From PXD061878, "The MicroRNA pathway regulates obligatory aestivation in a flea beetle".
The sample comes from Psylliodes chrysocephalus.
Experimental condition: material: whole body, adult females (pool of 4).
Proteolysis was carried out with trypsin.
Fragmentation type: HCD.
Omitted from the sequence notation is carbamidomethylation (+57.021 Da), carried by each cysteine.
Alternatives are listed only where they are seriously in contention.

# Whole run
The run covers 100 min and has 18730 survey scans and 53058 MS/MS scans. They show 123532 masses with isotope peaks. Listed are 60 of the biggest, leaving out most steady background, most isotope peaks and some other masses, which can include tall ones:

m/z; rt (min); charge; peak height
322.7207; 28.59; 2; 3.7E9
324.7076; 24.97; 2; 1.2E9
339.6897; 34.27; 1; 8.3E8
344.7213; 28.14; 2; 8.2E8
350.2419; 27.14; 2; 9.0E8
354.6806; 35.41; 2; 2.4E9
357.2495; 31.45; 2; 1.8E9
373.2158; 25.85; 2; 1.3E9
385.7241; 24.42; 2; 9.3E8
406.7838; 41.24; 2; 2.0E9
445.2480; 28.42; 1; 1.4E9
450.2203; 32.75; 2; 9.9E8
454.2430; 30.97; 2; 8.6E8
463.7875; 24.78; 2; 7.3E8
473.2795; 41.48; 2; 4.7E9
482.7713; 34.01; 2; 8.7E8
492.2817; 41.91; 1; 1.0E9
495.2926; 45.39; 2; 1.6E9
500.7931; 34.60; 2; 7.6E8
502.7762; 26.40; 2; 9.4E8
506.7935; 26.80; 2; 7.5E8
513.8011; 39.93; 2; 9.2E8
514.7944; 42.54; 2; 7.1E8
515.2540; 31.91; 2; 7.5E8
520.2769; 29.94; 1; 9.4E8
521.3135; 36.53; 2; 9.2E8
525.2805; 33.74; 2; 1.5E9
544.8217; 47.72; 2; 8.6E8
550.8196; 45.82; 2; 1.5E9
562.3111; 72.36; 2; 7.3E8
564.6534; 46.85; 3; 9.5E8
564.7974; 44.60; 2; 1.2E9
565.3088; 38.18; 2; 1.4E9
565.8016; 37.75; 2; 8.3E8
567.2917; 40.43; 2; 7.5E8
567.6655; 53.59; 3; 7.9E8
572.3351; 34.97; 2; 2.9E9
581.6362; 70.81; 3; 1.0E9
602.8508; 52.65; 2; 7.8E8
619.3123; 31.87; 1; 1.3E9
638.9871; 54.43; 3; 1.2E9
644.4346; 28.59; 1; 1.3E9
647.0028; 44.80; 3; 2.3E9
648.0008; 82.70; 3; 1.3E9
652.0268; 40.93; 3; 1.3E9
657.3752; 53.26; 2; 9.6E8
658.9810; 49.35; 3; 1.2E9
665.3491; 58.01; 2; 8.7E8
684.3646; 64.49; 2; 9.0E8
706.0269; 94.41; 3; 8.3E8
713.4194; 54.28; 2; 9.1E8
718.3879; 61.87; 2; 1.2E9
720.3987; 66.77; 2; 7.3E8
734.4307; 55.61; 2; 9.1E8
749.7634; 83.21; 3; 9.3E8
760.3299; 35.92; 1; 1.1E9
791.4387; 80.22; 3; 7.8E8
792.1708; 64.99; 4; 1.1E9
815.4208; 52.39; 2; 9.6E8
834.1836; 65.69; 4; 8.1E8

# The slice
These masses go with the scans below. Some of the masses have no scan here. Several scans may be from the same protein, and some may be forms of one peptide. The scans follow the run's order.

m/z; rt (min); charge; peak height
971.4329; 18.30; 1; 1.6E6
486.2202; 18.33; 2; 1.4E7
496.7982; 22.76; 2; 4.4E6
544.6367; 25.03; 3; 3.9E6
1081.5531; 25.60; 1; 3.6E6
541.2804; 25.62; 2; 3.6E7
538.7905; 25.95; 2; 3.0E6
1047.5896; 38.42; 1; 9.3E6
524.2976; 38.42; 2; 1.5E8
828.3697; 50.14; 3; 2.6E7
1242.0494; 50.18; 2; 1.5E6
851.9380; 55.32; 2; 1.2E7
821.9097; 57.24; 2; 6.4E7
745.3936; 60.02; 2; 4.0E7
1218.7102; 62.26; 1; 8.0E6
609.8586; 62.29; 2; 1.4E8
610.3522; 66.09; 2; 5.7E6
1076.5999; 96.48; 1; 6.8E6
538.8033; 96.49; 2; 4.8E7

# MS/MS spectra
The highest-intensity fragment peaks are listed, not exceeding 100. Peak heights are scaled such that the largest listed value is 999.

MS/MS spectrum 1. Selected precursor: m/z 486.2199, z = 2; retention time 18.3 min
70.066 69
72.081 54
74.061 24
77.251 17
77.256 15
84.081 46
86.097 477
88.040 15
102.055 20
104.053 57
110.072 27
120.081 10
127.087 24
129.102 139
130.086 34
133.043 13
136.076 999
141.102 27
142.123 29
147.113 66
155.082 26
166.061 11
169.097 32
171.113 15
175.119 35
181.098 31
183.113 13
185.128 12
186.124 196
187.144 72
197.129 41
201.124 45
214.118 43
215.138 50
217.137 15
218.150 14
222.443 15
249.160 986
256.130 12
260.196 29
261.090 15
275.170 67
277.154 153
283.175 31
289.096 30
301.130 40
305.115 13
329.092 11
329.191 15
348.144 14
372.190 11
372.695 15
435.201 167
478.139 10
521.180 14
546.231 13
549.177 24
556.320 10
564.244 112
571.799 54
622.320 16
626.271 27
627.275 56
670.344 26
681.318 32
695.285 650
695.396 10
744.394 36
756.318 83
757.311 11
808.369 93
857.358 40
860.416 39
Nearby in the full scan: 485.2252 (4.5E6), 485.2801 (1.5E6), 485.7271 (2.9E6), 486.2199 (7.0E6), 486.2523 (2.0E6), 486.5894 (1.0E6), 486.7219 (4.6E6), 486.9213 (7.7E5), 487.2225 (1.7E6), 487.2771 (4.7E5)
Explained peaks: 84.081 [immonium K-NH3], 86.097 [immonium L/I], 102.055 [immonium E], 104.053 [immonium M], 129.102 [y1-H2O], 130.086 [y1-NH3], 133.043 [immonium C(cam)], 136.076 [immonium Y], 147.113 [y1], 201.124 [y2-NH3], 218.150 [y2], 249.160 [a2], 261.090 [internal-ME], 275.170 [y3], 277.154 [b2], 289.096 [internal-CGA], 348.144 [y6++], 435.201 [y4], 478.139 [internal-MECG], 546.231 [y5-H2O], 564.244 [y5], 695.285 [y6], 808.369 [y7]
Possible identities:
#1 YIMECGAK	0.99
From: 40S ribosomal protein S3 (PSYICH_LOCUS3492, A0A9P0G4L9)

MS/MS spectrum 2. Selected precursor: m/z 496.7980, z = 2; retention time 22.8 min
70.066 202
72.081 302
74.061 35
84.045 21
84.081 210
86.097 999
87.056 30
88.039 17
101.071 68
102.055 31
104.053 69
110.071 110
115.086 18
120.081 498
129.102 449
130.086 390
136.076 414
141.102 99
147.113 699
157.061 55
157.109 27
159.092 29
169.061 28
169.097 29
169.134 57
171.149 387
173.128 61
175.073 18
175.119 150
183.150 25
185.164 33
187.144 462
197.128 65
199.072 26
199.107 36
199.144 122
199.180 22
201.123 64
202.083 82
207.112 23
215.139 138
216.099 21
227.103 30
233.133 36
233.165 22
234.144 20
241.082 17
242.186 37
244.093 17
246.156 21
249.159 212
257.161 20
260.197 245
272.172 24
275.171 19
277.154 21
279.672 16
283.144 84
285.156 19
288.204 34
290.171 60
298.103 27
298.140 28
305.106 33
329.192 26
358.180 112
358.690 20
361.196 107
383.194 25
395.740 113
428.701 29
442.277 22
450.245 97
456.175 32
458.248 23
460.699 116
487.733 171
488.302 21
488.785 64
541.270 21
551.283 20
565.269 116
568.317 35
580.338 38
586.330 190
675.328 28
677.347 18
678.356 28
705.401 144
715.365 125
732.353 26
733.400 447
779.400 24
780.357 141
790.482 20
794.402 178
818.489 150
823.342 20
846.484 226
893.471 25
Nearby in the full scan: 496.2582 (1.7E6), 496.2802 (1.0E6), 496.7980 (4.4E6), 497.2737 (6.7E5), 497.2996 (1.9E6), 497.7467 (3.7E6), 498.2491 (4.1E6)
Explained peaks: 74.061 [immonium T], 84.081 [immonium K-NH3], 86.097 [immonium L/I], 120.081 [immonium F], 129.102 [y1-H2O], 130.086 [y1-NH3], 147.113 [y1], 242.186 [y2-H2O], 260.197 [y2], 285.156 [b6-NH3++], 358.690 [b7-NH3++], 442.277 [b4], 568.317 [b6-H2O], 586.330 [b6], 705.401 [a7], 733.400 [b7], 818.489 [a8], 846.484 [b8]
Possible identities:
#1 RLATGSFLK	0.45
From: PurE domain-containing protein (PSYICH_LOCUS7516, A0A9P0GA29), if the peptide is right

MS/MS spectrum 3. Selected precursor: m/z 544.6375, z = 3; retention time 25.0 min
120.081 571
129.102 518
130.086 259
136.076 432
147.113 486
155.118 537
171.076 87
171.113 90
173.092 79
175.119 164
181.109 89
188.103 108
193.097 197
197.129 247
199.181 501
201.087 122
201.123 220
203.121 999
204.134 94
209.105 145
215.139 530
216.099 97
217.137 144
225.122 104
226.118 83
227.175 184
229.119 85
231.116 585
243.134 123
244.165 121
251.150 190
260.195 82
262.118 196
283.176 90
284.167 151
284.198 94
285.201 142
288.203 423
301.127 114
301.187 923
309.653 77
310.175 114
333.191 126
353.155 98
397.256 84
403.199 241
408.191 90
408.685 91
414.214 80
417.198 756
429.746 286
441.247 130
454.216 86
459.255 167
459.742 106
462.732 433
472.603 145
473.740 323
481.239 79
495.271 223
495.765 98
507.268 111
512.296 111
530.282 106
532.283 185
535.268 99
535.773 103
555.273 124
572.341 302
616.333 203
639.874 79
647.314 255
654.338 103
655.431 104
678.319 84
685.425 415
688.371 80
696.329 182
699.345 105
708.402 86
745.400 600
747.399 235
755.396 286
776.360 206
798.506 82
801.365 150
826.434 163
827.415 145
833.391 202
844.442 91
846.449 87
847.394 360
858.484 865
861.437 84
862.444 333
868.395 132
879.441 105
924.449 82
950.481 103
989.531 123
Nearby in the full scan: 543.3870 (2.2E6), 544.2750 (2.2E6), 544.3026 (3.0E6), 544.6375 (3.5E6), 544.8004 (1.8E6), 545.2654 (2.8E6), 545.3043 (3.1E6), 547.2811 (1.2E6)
Explained peaks: 129.102 [y1-H2O], 130.086 [y1-NH3], 147.113 [y1], 188.103 [a2], 204.134 [y2], 216.099 [b2], 283.176 [y3-H2O], 284.198 [internal-IIG], 301.187 [y3], 353.155 [b3], 408.191 [b7-H2O++], 408.685 [b7-NH3++], 417.198 [b7++], 441.247 [y5-H2O], 459.255 [y5], 472.603 [y13+++], 473.740 [b8++], 481.239 [internal-HLTE], 530.282 [b9++], 572.341 [y6], 639.874 [y12++], 678.319 [b6-H2O], 685.425 [y7], 696.329 [b6], 708.402 [y13++], 798.506 [y8], 833.391 [b7]
Possible identities:
#1 NTHLTEHIIIGTPGK picked at isotope +1	0.99
From: RNA helicase (PSYICH_LOCUS6278, A0A9P0CRV1)

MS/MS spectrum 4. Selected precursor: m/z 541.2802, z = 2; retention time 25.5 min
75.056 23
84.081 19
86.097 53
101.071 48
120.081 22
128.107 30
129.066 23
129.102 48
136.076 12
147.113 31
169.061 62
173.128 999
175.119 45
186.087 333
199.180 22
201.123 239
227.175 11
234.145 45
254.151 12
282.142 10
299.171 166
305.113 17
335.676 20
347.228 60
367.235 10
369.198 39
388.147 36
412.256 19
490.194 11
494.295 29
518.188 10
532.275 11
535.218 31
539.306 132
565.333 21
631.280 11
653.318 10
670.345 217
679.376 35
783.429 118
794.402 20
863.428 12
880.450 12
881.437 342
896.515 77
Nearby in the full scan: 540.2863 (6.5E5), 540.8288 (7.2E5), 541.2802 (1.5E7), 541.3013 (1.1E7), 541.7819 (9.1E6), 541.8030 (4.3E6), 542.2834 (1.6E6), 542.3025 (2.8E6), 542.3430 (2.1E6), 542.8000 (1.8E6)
Explained peaks: 84.081 [immonium K-NH3], 86.097 [immonium L/I], 120.081 [immonium F], 129.102 [y1-H2O], 147.113 [y1], 173.128 [a2], 186.087 [internal-NA], 201.123 [b2], 234.145 [y2], 347.228 [y3], 388.147 [internal-SDNA], 494.295 [y4], 532.275 [p-H2O++], 565.333 [y5], 679.376 [y6], 794.402 [y7], 863.428 [y8-H2O], 881.437 [y8]
Possible identities:
#1 TVSDNAFLSK	0.99
From: PurE domain-containing protein (PSYICH_LOCUS7516, A0A9P0GA29)

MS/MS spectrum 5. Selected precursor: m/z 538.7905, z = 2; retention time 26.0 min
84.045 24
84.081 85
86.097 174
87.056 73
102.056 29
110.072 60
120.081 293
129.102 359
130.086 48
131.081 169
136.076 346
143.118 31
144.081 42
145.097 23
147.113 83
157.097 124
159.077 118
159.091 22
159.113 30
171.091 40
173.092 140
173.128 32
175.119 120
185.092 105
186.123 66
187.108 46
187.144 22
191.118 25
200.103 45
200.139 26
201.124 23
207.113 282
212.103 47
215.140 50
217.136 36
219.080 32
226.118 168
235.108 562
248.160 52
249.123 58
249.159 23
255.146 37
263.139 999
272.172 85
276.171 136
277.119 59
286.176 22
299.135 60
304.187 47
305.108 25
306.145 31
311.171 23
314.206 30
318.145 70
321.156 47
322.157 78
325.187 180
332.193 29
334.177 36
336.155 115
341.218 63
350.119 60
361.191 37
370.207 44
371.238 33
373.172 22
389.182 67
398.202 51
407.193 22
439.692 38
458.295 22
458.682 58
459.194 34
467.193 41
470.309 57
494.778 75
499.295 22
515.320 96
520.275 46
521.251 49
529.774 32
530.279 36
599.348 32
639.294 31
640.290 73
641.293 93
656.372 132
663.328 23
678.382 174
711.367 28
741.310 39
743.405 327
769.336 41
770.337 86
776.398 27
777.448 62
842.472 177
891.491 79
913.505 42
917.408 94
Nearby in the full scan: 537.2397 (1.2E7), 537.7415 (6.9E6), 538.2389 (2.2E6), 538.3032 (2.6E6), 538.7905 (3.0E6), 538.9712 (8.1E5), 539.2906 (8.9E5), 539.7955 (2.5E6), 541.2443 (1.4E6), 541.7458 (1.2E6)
Explained peaks: 84.045 [immonium E-H2O], 102.056 [immonium E], 136.076 [immonium Y], 175.119 [y1], 207.113 [a2], 235.108 [b2], 255.146 [y2-NH3], 272.172 [y2], 334.177 [b3], 371.238 [y3], 373.172 [internal-VSGE], 470.309 [y4], 530.279 [p-NH3++], 599.348 [y5], 656.372 [y6], 743.405 [y7], 842.472 [y8], 913.505 [y9]
Possible identities:
#1 YAVSGEVVPR	0.99
From: RNA helicase (PSYICH_LOCUS6278, A0A9P0CRV1)
Likely interfering peptide: SPNVYGPLTK [z=2] - 147.113 [y1], 185.092 [b2], 248.160 [y2], 299.135 [b3], 398.202 [b4], 458.295 [y4], 515.320 [y5], 678.382 [y6], 777.448 [y7], 891.491 [y8]

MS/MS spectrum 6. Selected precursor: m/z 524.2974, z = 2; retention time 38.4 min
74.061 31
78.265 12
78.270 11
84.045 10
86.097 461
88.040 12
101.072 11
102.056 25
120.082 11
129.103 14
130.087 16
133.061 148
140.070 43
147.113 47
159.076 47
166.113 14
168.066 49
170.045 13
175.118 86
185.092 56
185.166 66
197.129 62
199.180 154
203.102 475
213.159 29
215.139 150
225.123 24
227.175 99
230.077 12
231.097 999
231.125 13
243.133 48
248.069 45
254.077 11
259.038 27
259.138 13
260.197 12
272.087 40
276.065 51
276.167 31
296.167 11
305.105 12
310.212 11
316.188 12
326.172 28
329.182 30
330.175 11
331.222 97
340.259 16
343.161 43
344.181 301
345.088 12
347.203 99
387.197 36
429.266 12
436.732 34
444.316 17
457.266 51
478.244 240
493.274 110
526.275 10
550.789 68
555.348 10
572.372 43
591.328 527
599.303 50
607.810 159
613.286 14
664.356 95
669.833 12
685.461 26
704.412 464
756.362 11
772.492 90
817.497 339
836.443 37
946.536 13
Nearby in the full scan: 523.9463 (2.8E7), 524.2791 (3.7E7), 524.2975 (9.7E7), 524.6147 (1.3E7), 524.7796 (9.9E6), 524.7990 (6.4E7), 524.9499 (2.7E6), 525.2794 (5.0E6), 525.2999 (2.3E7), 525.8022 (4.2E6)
Explained peaks: 74.061 [a1], 84.045 [immonium E-H2O], 86.097 [immonium L/I], 102.056 [immonium E], 175.118 [y1], 199.180 [internal-II-CO], 203.102 [a2], 215.139 [internal-EI-CO], 225.123 [internal-EI-H2O], 227.175 [internal-II], 231.097 [b2], 243.133 [internal-EI], 259.138 [y2-NH3], 276.167 [y2], 296.167 [y5++], 316.188 [a3], 326.172 [b3-H2O], 330.175 [y3-NH3], 340.259 [internal-III], 344.181 [b3], 347.203 [y3], 457.266 [b4], 478.244 [y4], 591.328 [y5], 704.412 [y6], 817.497 [y7], 946.536 [y8]
Possible identities:
#1 TEIIIMATR	0.99
From: 40S ribosomal protein S3 (PSYICH_LOCUS3492, A0A9P0G4L9)
Likely interfering peptide: DCSIQIAIK [z=2] - 147.113 [y1], 260.197 [y2], 276.065 [b2], 444.316 [y4], 572.372 [y5], 685.461 [y6], 772.492 [y7]

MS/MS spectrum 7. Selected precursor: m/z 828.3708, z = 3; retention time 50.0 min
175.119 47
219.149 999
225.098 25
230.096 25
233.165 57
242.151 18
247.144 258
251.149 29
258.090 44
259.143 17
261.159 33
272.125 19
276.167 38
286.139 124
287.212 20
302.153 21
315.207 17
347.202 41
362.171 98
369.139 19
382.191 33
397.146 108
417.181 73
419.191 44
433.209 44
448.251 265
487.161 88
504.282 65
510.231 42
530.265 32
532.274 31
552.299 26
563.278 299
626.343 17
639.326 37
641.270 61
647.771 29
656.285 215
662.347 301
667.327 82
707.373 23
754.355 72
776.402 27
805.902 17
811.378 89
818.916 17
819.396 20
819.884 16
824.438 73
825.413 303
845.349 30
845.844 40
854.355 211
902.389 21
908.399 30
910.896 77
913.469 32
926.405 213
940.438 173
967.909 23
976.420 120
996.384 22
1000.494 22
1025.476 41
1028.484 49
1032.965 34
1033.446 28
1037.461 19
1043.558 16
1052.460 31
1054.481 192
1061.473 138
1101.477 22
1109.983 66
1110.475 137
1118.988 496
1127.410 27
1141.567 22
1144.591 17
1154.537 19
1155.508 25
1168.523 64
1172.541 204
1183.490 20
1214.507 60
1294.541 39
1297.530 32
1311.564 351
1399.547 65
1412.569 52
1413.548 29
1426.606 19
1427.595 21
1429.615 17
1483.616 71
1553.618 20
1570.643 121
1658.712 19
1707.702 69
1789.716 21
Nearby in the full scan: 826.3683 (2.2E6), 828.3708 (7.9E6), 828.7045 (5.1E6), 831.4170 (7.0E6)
Explained peaks: 175.119 [y1], 219.149 [a2], 225.098 [internal-HS], 230.096 [internal-PC-CO], 247.144 [b2], 251.149 [internal-IH], 258.090 [internal-PC], 259.143 [y2-NH3], 272.125 [internal-VDG], 276.167 [y2], 286.139 [internal-DGL], 302.153 [internal-GLM], 347.202 [y3], 362.171 [b3], 382.191 [internal-MIH], 397.146 [internal-HSGD], 417.181 [internal-DGLM], 419.191 [b4], 448.251 [y4], 487.161 [internal-DPCN], 504.282 [a5], 532.274 [b5], 563.278 [y5], 647.771 [y11-NH3++], 656.285 [y11++], 662.347 [y6], 776.402 [b7], 825.413 [y7], 845.349 [y15-H2O++], 845.844 [y15-NH3++], 854.355 [y15++], 910.896 [y16++], 940.438 [y8], 967.909 [y17-NH3++], 976.420 [y17++], 1000.494 [b9], 1032.965 [y18++], 1037.461 [y9-NH3], 1052.460 [y19-H2O++], 1054.481 [y9], 1061.473 [y19++], 1109.983 [y20-H2O++], 1110.475 [y20-NH3++], 1118.988 [y20++], 1154.537 [b11-H2O], 1168.523 [y21++], 1172.541 [b11], 1214.507 [y10], 1294.541 [y11-NH3], 1311.564 [y11], 1429.615 [b13], 1483.616 [y13], 1553.618 [y14-NH3], 1570.643 [y14], 1707.702 [y15]
Possible identities:
#1 FVDGLMIHSGDPCNDYVDTATR	0.99
From: 40S ribosomal protein S3 (PSYICH_LOCUS3492, A0A9P0G4L9)

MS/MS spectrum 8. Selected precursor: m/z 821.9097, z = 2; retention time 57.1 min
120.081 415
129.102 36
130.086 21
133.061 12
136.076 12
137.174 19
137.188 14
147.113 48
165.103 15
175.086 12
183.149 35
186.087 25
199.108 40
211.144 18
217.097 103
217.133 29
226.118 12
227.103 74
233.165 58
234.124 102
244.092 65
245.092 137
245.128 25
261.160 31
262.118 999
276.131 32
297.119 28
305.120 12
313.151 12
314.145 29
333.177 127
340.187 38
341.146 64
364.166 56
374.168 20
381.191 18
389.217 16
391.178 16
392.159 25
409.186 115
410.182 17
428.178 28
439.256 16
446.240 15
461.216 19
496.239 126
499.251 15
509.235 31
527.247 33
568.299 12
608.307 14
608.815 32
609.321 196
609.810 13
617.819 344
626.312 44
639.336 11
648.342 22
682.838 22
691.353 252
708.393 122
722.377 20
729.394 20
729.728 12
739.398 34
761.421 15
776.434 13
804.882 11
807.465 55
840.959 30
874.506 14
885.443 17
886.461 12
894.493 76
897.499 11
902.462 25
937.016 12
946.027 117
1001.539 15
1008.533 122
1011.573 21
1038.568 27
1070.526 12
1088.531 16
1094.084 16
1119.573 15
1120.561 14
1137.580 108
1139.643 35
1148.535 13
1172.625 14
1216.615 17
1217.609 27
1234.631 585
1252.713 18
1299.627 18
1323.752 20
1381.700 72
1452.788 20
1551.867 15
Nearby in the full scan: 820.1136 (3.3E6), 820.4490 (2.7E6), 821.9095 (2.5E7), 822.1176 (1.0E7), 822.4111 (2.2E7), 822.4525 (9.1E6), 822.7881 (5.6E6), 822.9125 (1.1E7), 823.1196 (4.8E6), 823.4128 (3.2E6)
Explained peaks: 120.081 [immonium F], 129.102 [y1-H2O], 130.086 [y1-NH3], 136.076 [immonium Y], 147.113 [y1], 199.108 [internal-PE-CO], 217.133 [internal-FP-CO], 227.103 [internal-PE], 234.124 [a2], 244.092 [internal-EN], 245.092 [b2-NH3], 245.128 [internal-FP], 262.118 [b2], 333.177 [y3], 341.146 [internal-PEN], 374.168 [internal-FPE], 381.191 [a3], 391.178 [b3-H2O], 392.159 [b3-NH3], 409.186 [b3], 428.178 [internal-PENS], 496.239 [y4], 527.247 [internal-PENSV], 608.815 [y11-H2O++], 609.321 [y5], 617.819 [y11++], 626.312 [internal-PENSVV], 682.838 [y12-NH3++], 691.353 [y12++], 708.393 [y6], 807.465 [y7], 894.493 [y8], 1008.533 [y9], 1119.573 [y10-H2O], 1120.561 [y10-NH3], 1137.580 [y10], 1216.615 [y11-H2O], 1217.609 [y11-NH3], 1234.631 [y11], 1381.700 [y12]
Possible identities:
#1 FNFPENSVVLYGEK	0.99
From: 40S ribosomal protein S3 (PSYICH_LOCUS3492, A0A9P0G4L9)

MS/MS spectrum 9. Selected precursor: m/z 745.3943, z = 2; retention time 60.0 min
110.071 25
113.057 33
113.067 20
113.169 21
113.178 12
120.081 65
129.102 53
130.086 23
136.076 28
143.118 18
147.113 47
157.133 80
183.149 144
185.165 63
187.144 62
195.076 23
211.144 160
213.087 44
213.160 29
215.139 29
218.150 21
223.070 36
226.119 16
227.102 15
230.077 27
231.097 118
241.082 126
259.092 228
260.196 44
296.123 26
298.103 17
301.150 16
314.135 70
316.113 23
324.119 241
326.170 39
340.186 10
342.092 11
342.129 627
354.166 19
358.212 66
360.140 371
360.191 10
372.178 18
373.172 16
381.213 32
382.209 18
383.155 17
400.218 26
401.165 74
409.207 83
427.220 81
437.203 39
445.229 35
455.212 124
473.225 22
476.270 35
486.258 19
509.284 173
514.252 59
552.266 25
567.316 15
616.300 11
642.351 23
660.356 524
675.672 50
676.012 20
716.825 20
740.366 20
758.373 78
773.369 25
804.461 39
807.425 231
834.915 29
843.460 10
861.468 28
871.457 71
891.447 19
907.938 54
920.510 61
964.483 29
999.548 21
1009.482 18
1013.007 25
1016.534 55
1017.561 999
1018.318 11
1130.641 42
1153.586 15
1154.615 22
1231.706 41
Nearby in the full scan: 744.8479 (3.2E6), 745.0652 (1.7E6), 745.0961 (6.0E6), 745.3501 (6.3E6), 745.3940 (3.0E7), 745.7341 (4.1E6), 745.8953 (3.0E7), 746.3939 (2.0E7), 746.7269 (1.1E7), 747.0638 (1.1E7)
Explained peaks: 120.081 [immonium F], 129.102 [y1-H2O], 130.086 [y1-NH3], 147.113 [y1], 183.149 [internal-LP-CO], 187.144 [internal-TL-CO], 211.144 [internal-LP], 215.139 [internal-TL], 231.097 [a2], 241.082 [b2-H2O], 259.092 [b2], 260.196 [y2], 342.129 [b3-H2O], 358.212 [internal-PLF], 360.140 [b3], 401.165 [internal-PSSE], 445.229 [a4], 455.212 [b4-H2O], 473.225 [b4], 476.270 [y4], 509.284 [y9++], 514.252 [internal-PSSEI], 552.266 [b5-H2O], 642.351 [y6-H2O], 660.356 [y6], 807.425 [y7], 920.510 [y8], 999.548 [y9-H2O], 1017.561 [y9], 1130.641 [y10]
Possible identities:
#1 EETLPLFPSSEIK	0.99
From: 40S ribosomal protein S3 (PSYICH_LOCUS3492, A0A9P0G4L9)

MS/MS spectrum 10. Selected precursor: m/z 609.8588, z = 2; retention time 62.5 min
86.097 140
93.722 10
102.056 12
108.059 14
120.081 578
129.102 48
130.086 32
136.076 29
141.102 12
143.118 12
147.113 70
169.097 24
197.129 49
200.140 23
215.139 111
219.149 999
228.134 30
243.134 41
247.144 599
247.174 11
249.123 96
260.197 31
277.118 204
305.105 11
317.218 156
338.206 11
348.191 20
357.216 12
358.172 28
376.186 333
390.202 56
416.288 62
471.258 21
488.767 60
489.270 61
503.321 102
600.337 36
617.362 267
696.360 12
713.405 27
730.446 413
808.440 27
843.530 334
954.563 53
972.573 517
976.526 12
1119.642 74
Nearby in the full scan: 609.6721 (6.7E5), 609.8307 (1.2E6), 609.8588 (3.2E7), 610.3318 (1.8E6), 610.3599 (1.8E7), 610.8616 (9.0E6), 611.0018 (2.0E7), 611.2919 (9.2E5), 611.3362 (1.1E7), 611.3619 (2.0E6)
Explained peaks: 86.097 [immonium L/I], 102.056 [immonium E], 120.081 [immonium F], 129.102 [y1-H2O], 130.086 [y1-NH3], 147.113 [y1], 200.140 [internal-LN-CO], 215.139 [internal-EI-CO], 219.149 [a2], 228.134 [internal-LN], 243.134 [internal-EI], 247.144 [b2], 249.123 [internal-FE-CO], 260.197 [y2], 277.118 [internal-FE], 317.218 [y3], 348.191 [a3], 357.216 [y7-NH3++], 358.172 [b3-H2O], 376.186 [b3], 390.202 [internal-FEI], 416.288 [y4], 471.258 [b4-H2O], 489.270 [b4], 503.321 [y5], 600.337 [y6-NH3], 617.362 [y6], 730.446 [y7], 843.530 [y8], 954.563 [y9-H2O], 972.573 [y9], 1119.642 [y10]
Possible identities:
#1 VFEILNSVGIK	0.99
From: PurE domain-containing protein (PSYICH_LOCUS7516, A0A9P0GA29)

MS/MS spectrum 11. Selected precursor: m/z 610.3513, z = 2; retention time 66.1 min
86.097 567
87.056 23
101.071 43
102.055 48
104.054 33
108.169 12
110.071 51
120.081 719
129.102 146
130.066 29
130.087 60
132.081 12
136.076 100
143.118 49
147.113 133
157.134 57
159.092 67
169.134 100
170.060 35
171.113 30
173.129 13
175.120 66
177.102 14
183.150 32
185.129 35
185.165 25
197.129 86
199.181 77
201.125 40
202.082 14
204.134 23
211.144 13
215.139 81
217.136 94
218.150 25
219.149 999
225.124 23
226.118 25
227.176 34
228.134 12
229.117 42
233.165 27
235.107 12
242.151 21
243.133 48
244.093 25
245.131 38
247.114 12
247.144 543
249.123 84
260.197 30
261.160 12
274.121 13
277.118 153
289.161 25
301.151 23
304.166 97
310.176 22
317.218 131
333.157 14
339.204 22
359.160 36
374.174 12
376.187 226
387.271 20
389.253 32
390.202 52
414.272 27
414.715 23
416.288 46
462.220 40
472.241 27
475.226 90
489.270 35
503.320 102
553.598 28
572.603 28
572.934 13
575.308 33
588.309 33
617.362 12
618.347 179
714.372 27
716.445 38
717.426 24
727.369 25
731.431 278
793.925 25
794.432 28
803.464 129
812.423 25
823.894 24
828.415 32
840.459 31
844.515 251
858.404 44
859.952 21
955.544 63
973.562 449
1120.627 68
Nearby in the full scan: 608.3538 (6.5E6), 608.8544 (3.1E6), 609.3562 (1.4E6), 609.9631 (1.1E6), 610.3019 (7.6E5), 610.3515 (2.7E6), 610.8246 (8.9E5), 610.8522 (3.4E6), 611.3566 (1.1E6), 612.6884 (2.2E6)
Compared with scan 10, this peptide measures about 0.99 Da heavier. The peaks in common include scan 10's b2, b3, b4, y1, y2, y3, y4 and y5. Shifted by that mass: that scan's y6 to 618.347, y7 to 731.431, y8 to 844.515, y9 to 973.562, y10 to 1120.627.
Explained peaks: 86.097 [immonium L/I], 102.055 [immonium E], 120.081 [immonium F], 129.102 [y1-H2O], 130.087 [y1-NH3], 143.118 [internal-GI-CO], 147.113 [y1], 171.113 [internal-GI], 199.181 [internal-IL-CO], 201.125 [internal-LN(+0.98)-CO], 215.139 [internal-EI-CO], 219.149 [a2], 225.124 [internal-EI-H2O], 227.176 [internal-IL], 229.117 [internal-LN(+0.98)], 243.133 [internal-EI], 247.144 [b2], 249.123 [internal-FE-CO], 260.197 [y2], 277.118 [internal-FE], 317.218 [y3], 376.187 [b3], 390.202 [internal-FEI], 416.288 [y4], 489.270 [b4], 503.320 [y5], 618.347 [y6], 731.431 [y7], 844.515 [y8], 955.544 [y9-H2O], 973.562 [y9], 1120.627 [y10]
Possible identities:
#1 VFEILN(+0.98)SVGIK	0.99
From: PurE domain-containing protein (PSYICH_LOCUS7516, A0A9P0GA29)

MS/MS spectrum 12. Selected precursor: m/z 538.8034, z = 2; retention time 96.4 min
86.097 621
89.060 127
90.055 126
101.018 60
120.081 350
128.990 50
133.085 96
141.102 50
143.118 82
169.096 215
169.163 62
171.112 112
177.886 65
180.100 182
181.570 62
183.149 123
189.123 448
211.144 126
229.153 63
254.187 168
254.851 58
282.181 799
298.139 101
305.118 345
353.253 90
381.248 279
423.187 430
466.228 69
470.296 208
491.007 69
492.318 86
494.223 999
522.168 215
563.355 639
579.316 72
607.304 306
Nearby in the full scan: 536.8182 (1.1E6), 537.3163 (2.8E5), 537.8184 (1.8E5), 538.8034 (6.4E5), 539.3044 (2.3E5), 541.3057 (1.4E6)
Explained peaks: 86.097 [immonium L/I], 90.055 [y1], 141.102 [internal-PA-CO], 169.096 [internal-PA], 171.112 [y2-H2O], 183.149 [internal-IP-CO], 189.123 [y2], 211.144 [internal-IP], 282.181 [internal-PAI], 298.139 [a3], 381.248 [internal-VPAI], 423.187 [b4], 466.228 [a5], 470.296 [y5], 492.318 [internal-PAIPI], 494.223 [b5], 563.355 [internal-PAIPIA], 579.316 [a6], 607.304 [b6]
Possible identities:
#1 (-17.03)-QDVPAIPIAVA	0.98
From: 40S ribosomal protein S3 (PSYICH_LOCUS3492, A0A9P0G4L9)

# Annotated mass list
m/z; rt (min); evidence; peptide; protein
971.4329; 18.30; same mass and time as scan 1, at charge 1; YIMECGAK; 40S ribosomal protein S3 (A0A9P0G4L9)
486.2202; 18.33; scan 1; YIMECGAK; 40S ribosomal protein S3 (A0A9P0G4L9)
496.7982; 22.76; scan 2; RLATGSFLK (only a guess); PurE domain-containing protein (A0A9P0GA29), if the peptide is right
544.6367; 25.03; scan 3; NTHLTEHIIIGTPGK picked at isotope +1; RNA helicase (A0A9P0CRV1)
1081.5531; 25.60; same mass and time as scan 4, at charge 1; TVSDNAFLSK; PurE domain-containing protein (A0A9P0GA29)
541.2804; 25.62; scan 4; TVSDNAFLSK; PurE domain-containing protein (A0A9P0GA29)
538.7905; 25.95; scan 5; YAVSGEVVPR; RNA helicase (A0A9P0CRV1)
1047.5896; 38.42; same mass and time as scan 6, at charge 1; TEIIIMATR; 40S ribosomal protein S3 (A0A9P0G4L9)
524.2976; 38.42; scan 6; TEIIIMATR; 40S ribosomal protein S3 (A0A9P0G4L9)
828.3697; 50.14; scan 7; FVDGLMIHSGDPCNDYVDTATR; 40S ribosomal protein S3 (A0A9P0G4L9)
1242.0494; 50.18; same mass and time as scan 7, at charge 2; FVDGLMIHSGDPCNDYVDTATR; 40S ribosomal protein S3 (A0A9P0G4L9)
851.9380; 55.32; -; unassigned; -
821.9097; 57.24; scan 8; FNFPENSVVLYGEK; 40S ribosomal protein S3 (A0A9P0G4L9)
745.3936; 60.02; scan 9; EETLPLFPSSEIK; 40S ribosomal protein S3 (A0A9P0G4L9)
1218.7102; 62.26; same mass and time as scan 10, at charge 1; VFEILNSVGIK; PurE domain-containing protein (A0A9P0GA29)
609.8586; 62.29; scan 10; VFEILNSVGIK; PurE domain-containing protein (A0A9P0GA29)
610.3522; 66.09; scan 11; VFEILN(+0.98)SVGIK; PurE domain-containing protein (A0A9P0GA29)
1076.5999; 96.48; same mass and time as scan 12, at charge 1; (-17.03)-QDVPAIPIAVA; 40S ribosomal protein S3 (A0A9P0G4L9)
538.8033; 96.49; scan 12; (-17.03)-QDVPAIPIAVA; 40S ribosomal protein S3 (A0A9P0G4L9)

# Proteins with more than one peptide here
- Scans 1, 6, 7, 8, 9 and 12: 6 peptides of 40S ribosomal protein S3 (PSYICH_LOCUS3492, A0A9P0G4L9). These scans cover residues 46-54, 77-90, 125-132, 152-173, 215-227 and 231-241 of its 241 residues.
- Scans 3 and 5: 2 peptides of RNA helicase (PSYICH_LOCUS6278, A0A9P0CRV1). These scans cover residues 181-205 of its 467 residues.
- Scans 4, 10 and 11: 2 peptides of PurE domain-containing protein (PSYICH_LOCUS7516, A0A9P0GA29). These scans cover residues 70-80 and 86-95 of its 426 residues. Scan 2 may belong here too.